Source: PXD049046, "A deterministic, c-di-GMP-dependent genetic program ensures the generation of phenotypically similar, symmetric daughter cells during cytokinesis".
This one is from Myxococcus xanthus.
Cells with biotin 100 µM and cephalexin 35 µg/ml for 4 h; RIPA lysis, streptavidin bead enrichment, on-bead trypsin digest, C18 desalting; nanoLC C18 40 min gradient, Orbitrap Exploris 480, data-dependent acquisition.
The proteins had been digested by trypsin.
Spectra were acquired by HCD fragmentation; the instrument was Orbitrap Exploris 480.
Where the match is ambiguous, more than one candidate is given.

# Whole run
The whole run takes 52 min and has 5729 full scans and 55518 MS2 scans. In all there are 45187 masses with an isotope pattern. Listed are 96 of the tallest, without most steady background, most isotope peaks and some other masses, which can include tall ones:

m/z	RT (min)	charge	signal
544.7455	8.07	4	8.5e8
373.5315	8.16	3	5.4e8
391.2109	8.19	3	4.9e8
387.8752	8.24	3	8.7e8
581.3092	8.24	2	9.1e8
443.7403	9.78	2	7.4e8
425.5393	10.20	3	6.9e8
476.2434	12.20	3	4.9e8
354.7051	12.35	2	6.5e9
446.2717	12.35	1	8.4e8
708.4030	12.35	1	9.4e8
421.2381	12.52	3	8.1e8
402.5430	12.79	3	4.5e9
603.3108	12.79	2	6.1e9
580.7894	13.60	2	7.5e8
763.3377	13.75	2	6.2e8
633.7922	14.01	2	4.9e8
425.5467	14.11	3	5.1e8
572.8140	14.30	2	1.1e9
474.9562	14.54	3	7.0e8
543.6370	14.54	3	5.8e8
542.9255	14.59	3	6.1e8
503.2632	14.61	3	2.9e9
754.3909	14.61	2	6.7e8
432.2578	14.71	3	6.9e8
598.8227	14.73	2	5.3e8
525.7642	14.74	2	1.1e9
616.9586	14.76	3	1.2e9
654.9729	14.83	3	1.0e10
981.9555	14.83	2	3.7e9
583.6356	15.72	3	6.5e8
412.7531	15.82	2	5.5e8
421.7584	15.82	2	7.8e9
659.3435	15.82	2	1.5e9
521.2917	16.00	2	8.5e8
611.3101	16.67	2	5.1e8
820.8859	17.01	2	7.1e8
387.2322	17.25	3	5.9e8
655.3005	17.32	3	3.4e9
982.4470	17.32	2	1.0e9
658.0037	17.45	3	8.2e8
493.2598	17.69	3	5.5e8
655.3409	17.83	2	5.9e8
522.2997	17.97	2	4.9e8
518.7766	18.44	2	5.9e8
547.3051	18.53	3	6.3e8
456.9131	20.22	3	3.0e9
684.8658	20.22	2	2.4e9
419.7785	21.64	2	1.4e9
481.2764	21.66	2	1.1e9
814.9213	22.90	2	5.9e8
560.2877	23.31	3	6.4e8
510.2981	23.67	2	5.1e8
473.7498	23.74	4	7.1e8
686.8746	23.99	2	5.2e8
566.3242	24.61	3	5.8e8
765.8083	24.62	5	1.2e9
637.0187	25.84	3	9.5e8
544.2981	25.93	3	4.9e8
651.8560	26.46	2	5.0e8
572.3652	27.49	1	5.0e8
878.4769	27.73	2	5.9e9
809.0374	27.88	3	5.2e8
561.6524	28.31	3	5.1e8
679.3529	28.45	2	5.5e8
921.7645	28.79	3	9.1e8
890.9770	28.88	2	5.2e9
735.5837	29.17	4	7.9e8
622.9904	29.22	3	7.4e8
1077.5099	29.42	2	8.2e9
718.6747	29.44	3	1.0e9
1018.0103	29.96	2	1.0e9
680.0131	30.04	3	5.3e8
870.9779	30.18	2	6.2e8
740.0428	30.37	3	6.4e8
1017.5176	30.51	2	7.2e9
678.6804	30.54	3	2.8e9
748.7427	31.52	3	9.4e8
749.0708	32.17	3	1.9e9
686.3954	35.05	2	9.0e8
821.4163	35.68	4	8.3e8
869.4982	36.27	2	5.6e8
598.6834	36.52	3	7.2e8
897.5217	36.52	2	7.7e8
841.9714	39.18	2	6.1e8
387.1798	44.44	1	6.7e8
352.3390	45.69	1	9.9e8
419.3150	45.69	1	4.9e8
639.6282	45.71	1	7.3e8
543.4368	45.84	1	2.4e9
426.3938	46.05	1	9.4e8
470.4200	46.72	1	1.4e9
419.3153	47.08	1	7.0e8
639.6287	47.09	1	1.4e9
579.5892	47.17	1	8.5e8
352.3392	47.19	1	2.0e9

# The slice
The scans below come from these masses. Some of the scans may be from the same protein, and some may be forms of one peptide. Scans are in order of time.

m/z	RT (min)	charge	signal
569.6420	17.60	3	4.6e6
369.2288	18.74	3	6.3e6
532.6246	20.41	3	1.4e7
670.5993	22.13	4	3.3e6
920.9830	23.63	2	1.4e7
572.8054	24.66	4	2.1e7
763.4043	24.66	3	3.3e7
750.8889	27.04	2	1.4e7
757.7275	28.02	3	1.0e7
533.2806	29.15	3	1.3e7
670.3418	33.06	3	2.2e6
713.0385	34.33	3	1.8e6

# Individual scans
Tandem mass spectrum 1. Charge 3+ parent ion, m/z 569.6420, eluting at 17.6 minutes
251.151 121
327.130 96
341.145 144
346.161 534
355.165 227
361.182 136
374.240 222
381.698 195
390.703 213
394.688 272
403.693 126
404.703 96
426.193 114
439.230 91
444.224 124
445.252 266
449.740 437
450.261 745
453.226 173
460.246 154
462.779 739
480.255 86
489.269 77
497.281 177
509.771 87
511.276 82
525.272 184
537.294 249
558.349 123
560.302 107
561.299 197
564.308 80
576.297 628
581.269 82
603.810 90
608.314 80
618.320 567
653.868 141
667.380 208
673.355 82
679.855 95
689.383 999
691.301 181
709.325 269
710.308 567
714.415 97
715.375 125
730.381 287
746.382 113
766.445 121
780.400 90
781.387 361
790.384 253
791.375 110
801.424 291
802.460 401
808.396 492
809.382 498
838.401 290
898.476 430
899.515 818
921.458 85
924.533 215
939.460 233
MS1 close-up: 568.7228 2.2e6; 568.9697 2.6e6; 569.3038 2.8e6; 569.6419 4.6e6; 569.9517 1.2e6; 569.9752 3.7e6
Marked peaks: 346.161 b6-H2O++ | 355.165 b6++ | 374.240 y4+ | 404.703 b7++ | 439.230 b4-H2O+ | 444.224 b8-H2O++ | 450.261 y9++ | 453.226 b8++ | 480.255 internal KHDV | 489.269 y5+ | 509.771 b9++ | 576.297 y6+ | 689.383 y7+ | 709.325 b6+ | 780.400 a7+ | 790.384 b7-H2O+ | 791.375 b7-NH3+ | 802.460 y8+ | 808.396 b7+ | 899.515 y9+
Top hit: EAQKHDVPIISDGGIK (very likely)
Probably mixed in: KIPGDGVVTGYGTVEGR, 3+, precursor 568.97. Ions: 361.182 y3+ | 561.299 y5+ | 618.320 y6+ | 667.380 b7+ | 766.445 b8+ | 781.387 y7+ | 838.401 y8+

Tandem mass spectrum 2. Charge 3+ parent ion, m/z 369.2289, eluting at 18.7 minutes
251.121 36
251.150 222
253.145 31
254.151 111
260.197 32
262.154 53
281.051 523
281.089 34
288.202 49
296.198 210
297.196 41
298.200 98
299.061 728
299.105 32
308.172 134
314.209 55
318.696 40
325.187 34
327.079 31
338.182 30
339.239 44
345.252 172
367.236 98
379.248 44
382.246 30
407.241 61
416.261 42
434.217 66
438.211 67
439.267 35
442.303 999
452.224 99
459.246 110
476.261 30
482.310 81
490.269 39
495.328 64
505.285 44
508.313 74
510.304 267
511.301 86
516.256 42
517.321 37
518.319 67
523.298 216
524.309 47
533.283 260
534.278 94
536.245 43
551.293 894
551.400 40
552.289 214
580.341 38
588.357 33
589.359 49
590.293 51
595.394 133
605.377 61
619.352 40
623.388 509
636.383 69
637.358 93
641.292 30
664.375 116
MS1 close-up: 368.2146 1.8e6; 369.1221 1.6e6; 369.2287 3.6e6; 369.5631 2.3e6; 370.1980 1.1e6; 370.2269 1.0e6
Marked peaks: 251.150 b2+ | 296.198 internal PVV | 308.172 b3+ | 345.252 y3+ | 367.236 internal GIPV | 379.248 a4+ | 407.241 b4+ | 442.303 y4+ | 476.261 b5-H2O+ | 523.298 a6+ | 533.283 b6-H2O+ | 551.293 b6+ | 636.383 a7+ | 664.375 b7+
Top hit: LHGVSGIPVVK (toss-up) or IHGVSGIPVVK (toss-up)
Leucine and isoleucine cannot be told apart here.

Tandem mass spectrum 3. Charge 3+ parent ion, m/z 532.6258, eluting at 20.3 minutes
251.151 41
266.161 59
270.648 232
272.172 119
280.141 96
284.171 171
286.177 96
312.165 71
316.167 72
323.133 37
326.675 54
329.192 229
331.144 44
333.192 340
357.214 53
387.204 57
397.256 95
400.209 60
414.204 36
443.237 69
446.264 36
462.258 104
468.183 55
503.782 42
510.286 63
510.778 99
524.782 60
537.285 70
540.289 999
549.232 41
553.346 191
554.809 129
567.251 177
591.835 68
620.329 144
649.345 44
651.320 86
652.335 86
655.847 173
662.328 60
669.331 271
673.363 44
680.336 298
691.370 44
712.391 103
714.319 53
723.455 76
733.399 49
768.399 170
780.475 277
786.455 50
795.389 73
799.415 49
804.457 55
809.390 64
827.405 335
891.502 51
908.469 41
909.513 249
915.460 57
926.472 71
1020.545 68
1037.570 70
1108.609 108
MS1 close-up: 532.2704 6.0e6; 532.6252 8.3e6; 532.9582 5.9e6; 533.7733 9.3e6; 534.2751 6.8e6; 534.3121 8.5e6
Marked peaks: 266.161 y2-H2O+ | 284.171 y2+ | 286.177 b3+ | 316.167 internal IAM | 331.144 internal MAQ | 357.214 b4+ | 387.204 internal AIAM | 397.256 y3+ | 510.286 y10-H2O++ | 510.778 y10-NH3++ | 553.346 y5+ | 554.809 y11++ | 620.329 y12++ | 655.847 y13++ | 669.331 b7-H2O+ | 712.391 y14++ | 723.455 y7+ | 780.475 y8+ | 891.502 y9-H2O+ | 909.513 y9+ | 1020.545 y10-NH3+ | 1037.570 y10+ | 1108.609 y11+
Top hit: TAIAMAQEGGIGVIHK (near certain)
Probably mixed in: GGHTDVLFVEPNPGR, 3+, precursor 532.27. Ions: 329.192 y3+ | 443.237 y4+ | 468.183 b5+ | 540.289 y5+ | 567.251 b6+ | 680.336 b7+ | 768.399 y7+ | 827.405 b8+ | 926.472 b9+

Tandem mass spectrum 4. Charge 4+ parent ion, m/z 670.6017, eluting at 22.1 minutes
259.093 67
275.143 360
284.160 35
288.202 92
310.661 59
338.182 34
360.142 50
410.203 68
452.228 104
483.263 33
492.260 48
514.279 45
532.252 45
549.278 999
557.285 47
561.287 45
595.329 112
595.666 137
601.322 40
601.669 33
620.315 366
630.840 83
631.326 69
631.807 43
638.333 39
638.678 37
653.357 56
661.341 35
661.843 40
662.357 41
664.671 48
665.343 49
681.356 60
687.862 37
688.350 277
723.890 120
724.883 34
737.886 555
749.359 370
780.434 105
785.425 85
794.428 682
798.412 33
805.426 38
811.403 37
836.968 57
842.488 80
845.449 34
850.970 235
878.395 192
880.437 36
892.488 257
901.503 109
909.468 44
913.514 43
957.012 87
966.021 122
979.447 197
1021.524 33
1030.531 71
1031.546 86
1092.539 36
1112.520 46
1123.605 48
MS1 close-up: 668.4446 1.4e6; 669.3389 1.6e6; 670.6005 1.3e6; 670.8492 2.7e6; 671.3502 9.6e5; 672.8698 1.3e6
Marked peaks: 259.093 internal EE | 275.143 y4++ | 284.160 b3-H2O+ | 310.661 y5++ | 338.182 y2+ | 360.142 internal TEE | 452.228 y3+ | 492.260 b14+++ | 532.252 y4-NH3+ | 549.278 y4+ | 620.315 y5+ | 630.840 b12++ | 688.350 b13++ | 737.886 b14++ | 749.359 y6+ | 785.425 b15-H2O++ | 794.428 b15++ | 850.970 b16++ | 878.395 y7+ | 892.488 b17-H2O++ | 901.503 b17++ | 957.012 b18-H2O++ | 966.021 b18++ | 979.447 y8+ | 1021.524 b19-H2O++ | 1030.531 b19++ | 1092.539 y9+ | 1123.605 b11+
Top hit: ITSAGLKESHVHDVIITEEAPNYR (near certain)

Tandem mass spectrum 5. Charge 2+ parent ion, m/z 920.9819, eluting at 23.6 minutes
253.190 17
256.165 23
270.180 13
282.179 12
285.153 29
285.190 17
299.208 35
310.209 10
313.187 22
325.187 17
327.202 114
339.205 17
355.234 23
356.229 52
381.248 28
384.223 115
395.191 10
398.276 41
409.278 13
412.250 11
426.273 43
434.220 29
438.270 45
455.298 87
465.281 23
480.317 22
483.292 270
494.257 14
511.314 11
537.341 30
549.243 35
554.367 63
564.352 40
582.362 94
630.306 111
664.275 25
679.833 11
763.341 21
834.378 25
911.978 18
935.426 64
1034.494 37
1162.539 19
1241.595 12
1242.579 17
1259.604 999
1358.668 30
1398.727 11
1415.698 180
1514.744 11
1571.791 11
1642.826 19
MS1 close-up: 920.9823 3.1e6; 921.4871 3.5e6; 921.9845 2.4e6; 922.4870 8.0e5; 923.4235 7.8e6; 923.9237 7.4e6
Marked peaks: 256.165 internal VGV | 270.180 b3+ | 285.153 internal AGVG | 299.208 a4+ | 313.187 internal GVGV | 325.187 internal VPQ | 327.202 b4+ | 398.276 a5+ | 426.273 b5+ | 434.220 y3+ | 455.298 a6+ | 465.281 b6-H2O+ | 483.292 b6+ | 549.243 y4+ | 554.367 a7+ | 564.352 b7-H2O+ | 582.362 b7+ | 630.306 y11++ | 664.275 y5+ | 679.833 y12++ | 763.341 y6+ | 834.378 y7+ | 911.978 prec-H2O++ | 935.426 y8+ | 1034.494 y9+ | 1162.539 y10+ | 1241.595 y11-H2O+ | 1242.579 y11-NH3+ | 1259.604 y11+ | 1358.668 y12+ | 1415.698 y13+ | 1514.744 y14+ | 1571.791 y15+ | 1642.826 y16+
Top hit: VVAGVGVPQVTAVDDC(cam)VR (near certain)

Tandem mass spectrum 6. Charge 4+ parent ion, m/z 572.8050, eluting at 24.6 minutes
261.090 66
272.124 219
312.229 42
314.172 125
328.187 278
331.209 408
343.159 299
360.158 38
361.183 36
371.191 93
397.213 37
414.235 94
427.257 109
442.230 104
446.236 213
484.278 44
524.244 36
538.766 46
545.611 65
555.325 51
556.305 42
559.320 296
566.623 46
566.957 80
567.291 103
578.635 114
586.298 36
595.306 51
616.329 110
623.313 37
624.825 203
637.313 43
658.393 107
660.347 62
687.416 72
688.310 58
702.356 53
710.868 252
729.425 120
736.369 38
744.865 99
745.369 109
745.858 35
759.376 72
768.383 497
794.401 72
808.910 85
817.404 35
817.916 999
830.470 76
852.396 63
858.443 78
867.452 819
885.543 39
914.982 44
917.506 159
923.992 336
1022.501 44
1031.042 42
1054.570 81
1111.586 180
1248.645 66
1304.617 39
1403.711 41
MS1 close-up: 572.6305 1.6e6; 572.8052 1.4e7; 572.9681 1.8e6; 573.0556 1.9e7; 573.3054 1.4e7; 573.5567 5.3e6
Marked peaks: 272.124 internal GVD | 312.229 internal VIV | 314.172 internal VDV | 328.187 internal DVI | 331.209 y3+ | 343.159 b4+ | 371.191 internal GVDV | 414.235 a5+ | 427.257 internal VDVI | 442.230 b5+ | 446.236 y4+ | 545.611 y16+++ | 559.320 y5+ | 578.635 y17+++ | 616.329 y18+++ | 624.825 y12++ | 658.393 y6+ | 660.347 y13++ | 702.356 y14-NH3++ | 710.868 y14++ | 729.425 y7+ | 759.376 y15-H2O++ | 768.383 y15++ | 808.910 y16-H2O++ | 817.916 y16++ | 830.470 y8+ | 858.443 y17-H2O++ | 867.452 y17++ | 914.982 y18-H2O++ | 917.506 y9+ | 923.992 y18++ | 1031.042 y20++ | 1054.570 y10+ | 1111.586 y11+ | 1248.645 y12+ | 1403.711 y14-NH3+
Top hit: AGVDVIVVDTAHGHSTAVLDGVR (near certain)

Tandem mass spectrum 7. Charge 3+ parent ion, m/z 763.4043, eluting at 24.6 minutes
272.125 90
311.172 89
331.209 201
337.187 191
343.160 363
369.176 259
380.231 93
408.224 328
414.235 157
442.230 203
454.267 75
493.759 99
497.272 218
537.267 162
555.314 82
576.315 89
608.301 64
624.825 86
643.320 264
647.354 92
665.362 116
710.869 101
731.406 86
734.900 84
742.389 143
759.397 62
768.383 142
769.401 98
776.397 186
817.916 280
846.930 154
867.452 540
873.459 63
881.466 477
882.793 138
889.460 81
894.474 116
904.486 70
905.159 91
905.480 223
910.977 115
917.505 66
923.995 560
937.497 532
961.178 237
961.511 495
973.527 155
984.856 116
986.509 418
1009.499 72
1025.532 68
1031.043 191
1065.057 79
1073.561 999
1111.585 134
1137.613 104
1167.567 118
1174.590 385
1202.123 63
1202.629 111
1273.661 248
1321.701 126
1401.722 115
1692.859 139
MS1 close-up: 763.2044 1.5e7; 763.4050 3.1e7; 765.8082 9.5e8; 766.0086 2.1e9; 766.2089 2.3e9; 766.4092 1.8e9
The same neutral mass as scan 6, in a different charge state and at about the same time. Shared peaks include that scan's y11+, y12++, y14++, y15++, y16++, y17++, y18++ and y20++.
Marked peaks: 272.125 internal GVD | 331.209 y3+ | 343.160 b4+ | 414.235 a5+ | 442.230 b5+ | 555.314 b6+ | 624.825 y12++ | 710.869 y14++ | 768.383 y15++ | 817.916 y16++ | 867.452 y17++ | 917.505 y9+ | 923.995 y18++ | 973.527 y19++ | 1031.043 y20++ | 1111.585 y11+
Top hit: AGVDVIVVDTAHGHSTAVLDGVR (near certain)

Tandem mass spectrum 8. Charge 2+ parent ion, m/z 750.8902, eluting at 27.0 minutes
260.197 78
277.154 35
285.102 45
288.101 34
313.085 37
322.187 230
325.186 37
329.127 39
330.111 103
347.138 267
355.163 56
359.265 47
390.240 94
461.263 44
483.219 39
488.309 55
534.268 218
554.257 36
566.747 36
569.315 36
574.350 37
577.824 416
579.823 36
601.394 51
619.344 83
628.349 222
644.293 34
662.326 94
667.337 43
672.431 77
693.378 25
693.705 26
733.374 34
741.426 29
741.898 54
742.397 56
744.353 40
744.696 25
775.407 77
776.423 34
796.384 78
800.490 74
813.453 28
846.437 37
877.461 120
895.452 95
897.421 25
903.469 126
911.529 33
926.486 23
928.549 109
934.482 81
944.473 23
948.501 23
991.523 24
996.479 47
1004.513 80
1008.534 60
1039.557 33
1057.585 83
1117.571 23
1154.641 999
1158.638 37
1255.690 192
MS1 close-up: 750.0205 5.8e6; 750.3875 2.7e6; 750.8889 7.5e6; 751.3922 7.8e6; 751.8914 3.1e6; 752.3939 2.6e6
Marked peaks: 260.197 y2+ | 329.127 b3-H2O+ | 330.111 b3-NH3+ | 347.138 b3+ | 355.163 internal PEQ | 359.265 y3+ | 483.219 internal PEQQ | 488.309 y4+ | 554.257 internal PEQQA | 569.315 y10-NH3++ | 577.824 y10++ | 601.394 y5+ | 619.344 y11-H2O++ | 628.349 y11++ | 667.337 internal PEQQAL | 672.431 y6+ | 800.490 y7+ | 911.529 y8-NH3+ | 928.549 y8+ | 1057.585 y9+ | 1154.641 y10+ | 1255.690 y11+
Top hit: NMTPEQQALEVLK (near certain)
Probably mixed in: LIYLAGQGGENETGALQPDFR, 3+, precursor 750.38. Ions: 322.187 y2+ | 390.240 b3+ | 534.268 y4+ | 662.326 y5+ | 775.407 y6+ | 903.469 y8+ | 1004.513 y9+

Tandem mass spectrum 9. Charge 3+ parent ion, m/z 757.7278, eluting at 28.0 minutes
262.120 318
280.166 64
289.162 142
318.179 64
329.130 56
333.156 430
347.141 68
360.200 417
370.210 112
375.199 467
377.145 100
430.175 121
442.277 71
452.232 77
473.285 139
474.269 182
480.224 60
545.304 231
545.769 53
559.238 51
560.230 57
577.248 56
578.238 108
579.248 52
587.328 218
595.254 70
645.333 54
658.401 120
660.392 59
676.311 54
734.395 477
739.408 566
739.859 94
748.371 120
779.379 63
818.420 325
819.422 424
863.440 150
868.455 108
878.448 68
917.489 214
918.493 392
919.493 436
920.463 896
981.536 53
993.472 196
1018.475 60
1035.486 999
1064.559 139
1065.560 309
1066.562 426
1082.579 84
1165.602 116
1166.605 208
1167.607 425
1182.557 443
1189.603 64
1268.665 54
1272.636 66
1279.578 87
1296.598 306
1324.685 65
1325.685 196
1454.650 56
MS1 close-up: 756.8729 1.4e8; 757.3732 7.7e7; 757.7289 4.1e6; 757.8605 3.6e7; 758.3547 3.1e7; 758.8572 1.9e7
Marked peaks: 370.210 y7++ | 442.277 y4+ | 545.769 b10++ | 739.408 y7+ | 779.379 b7+ | 868.455 y8+ | 878.448 b8+ | 981.536 y9+ | 993.472 b9+ | 1064.559 y10-H2O+ | 1065.560 y10-NH3+ | 1082.579 y10+ | 1189.603 b11+ | 1272.636 b12-H2O+
Top hit: KFESGMVVDPVTIEPEAPLGR (very likely)
Probably mixed in: AFNFDGEFNIANR, 2+, precursor 757.85. Ions: 289.162 y2+ | 333.156 b3+ | 360.200 y3+ | 473.285 y4+ | 480.224 b4+ | 587.328 y5+ | 595.254 b5+ | 734.395 y6+ | 863.440 y7+ | 920.463 y8+ | 1035.486 y9+ | 1182.557 y10+ | 1296.598 y11+

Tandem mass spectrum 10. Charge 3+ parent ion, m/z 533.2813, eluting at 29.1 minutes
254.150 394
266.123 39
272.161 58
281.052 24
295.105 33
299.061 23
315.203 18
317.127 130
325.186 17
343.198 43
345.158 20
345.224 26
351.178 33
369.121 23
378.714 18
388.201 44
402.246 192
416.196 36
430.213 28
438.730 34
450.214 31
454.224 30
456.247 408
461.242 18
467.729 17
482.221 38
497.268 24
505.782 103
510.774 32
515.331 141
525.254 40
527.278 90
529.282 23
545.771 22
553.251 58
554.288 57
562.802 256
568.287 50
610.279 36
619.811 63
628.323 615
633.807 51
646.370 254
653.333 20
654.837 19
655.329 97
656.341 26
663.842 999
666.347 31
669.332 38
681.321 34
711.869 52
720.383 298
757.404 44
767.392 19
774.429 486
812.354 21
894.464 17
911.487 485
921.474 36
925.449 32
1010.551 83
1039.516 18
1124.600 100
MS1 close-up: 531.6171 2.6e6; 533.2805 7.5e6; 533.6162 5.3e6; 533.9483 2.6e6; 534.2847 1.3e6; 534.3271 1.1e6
Marked peaks: 254.150 b3-H2O+ | 266.123 internal HQ | 272.161 b3+ | 315.203 a4+ | 317.127 internal AMN | 325.186 b4-H2O+ | 343.198 b4+ | 345.158 internal MNV | 345.224 y3+ | 351.178 internal NVH | 402.246 y4+ | 416.196 internal AMNV | 430.213 internal LAMN | 456.247 y8++ | 467.729 b9-H2O++ | 482.221 internal MNVH | 497.268 y9-NH3++ | 505.782 y9++ | 515.331 y5+ | 527.278 prec-H2O+++ | 554.288 y10-NH3++ | 562.802 y10++ | 619.811 y11-NH3++ | 628.323 y11++ | 646.370 y6+ | 655.329 y12-NH3++ | 663.842 y12++ | 669.332 b7-H2O+ | 711.869 y13-NH3++ | 720.383 y13++ | 757.404 y7-NH3+ | 774.429 y7+ | 894.464 y8-NH3+ | 911.487 y8+ | 1010.551 y9+ | 1124.600 y10+
Top hit: GTLAMNVHQMLGGIR (near certain)

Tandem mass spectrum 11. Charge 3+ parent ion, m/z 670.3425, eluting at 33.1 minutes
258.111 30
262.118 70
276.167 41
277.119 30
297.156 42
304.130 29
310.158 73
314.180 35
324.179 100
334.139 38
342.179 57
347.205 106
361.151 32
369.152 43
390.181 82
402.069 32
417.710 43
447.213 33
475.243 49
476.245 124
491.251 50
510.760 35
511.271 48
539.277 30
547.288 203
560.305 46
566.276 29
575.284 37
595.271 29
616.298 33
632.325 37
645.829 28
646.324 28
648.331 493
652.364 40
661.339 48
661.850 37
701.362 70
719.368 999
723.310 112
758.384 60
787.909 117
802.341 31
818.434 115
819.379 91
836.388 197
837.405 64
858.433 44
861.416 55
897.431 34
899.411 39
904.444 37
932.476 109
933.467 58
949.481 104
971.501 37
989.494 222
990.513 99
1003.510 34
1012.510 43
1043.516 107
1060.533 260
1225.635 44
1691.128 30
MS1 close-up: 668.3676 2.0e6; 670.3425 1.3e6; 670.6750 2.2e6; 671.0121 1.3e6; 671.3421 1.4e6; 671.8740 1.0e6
Marked peaks: 262.118 b2+ | 276.167 y2+ | 277.119 internal FE | 334.139 internal GFE | 342.179 internal AGNV | 347.205 y3+ | 390.181 b3+ | 476.245 y4+ | 547.288 y5+ | 632.325 y18+++ | 648.331 y6+ | 701.362 y7-H2O+ | 719.368 y7+ | 723.310 b6+ | 818.434 y8+ | 819.379 b7-NH3+ | 836.388 b7+ | 932.476 y9+ | 949.481 b8+ | 971.501 y10-H2O+ | 989.494 y10+ | 1043.516 y11-NH3+ | 1060.533 y11+
Top hit: NFQGFELIAGNVATAEATR (near certain)

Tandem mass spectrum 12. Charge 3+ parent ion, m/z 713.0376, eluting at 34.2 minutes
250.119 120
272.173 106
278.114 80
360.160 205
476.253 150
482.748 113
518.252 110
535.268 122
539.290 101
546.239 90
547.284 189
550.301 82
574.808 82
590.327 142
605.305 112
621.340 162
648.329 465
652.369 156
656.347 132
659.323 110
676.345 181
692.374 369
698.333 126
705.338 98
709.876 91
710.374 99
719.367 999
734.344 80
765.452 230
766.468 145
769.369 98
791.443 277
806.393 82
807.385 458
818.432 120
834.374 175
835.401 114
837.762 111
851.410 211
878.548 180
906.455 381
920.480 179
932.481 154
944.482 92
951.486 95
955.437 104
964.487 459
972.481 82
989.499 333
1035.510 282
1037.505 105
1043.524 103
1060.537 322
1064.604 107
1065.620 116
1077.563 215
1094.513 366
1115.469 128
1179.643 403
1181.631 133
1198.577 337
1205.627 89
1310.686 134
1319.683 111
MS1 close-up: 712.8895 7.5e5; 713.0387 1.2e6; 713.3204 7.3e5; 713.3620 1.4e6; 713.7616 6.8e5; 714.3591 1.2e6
Relative to scan 11, the neutral mass is about 128.09 Da heavier. Recurring here: scan 11's y5+, y6+, y7+, y8+, y9+, y10+ and y11+. Shifted by that mass: that scan's b6+ to 851.410 (b7+ here), b7+ to 964.487 (b8+ here), b8+ to 1077.563 (b9+ here).
Marked peaks: 482.748 b8++ | 539.290 b9++ | 547.284 y5+ | 574.808 b10++ | 648.329 y6+ | 705.338 b6-NH3+ | 709.876 b13++ | 710.374 b13++ isotope | 719.367 y7+ | 818.432 y8+ | 834.374 b7-NH3+ | 851.410 b7+ | 932.481 y9+ | 964.487 b8+ | 972.481 y10-NH3+ | 989.499 y10+ | 1043.524 y11-NH3+ | 1060.537 y11+ | 1077.563 b9+ | 1205.627 b11+ | 1319.683 b12+
Top hit: KNFQGFELIAGNVATAEATR (near certain)
Probably mixed in: IMDWLITEFKK, 2+, precursor 712.39. Ions: 360.160 b3+ | 546.239 b4+ | 652.369 y5+ | 659.323 b5+ | 765.452 y6+ | 1179.643 y9+ | 1310.686 y10+

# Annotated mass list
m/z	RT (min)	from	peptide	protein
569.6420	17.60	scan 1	EAQKHDVPIISDGGIK	guaB
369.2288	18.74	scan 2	LHGVSGIPVVK (I or L uncertain)	guaB
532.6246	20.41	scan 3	TAIAMAQEGGIGVIHK	guaB
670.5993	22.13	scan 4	ITSAGLKESHVHDVIITEEAPNYR	guaB
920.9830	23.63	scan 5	VVAGVGVPQVTAVDDC(cam)VR	guaB
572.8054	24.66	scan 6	AGVDVIVVDTAHGHSTAVLDGVR	guaB
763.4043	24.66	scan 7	AGVDVIVVDTAHGHSTAVLDGVR	guaB
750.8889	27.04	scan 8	NMTPEQQALEVLK	guaB
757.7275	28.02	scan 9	KFESGMVVDPVTIEPEAPLGR	guaB
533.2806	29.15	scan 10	GTLAMNVHQMLGGIR	guaB
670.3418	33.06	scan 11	NFQGFELIAGNVATAEATR	guaB
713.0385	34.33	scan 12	KNFQGFELIAGNVATAEATR	guaB

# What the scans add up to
- Scans 1, 2, 3, 4, 5, 6, 7, 8, 9, 10, 11 and 12: 11 peptides of Inosine-5'-monophosphate dehydrogenase (guaB, Q1D5W4). These scans cover residues 58-86, 89-109, 116-126, 238-260, 264-283, 307-340, 423-437 and 460-483 of its 485 residues.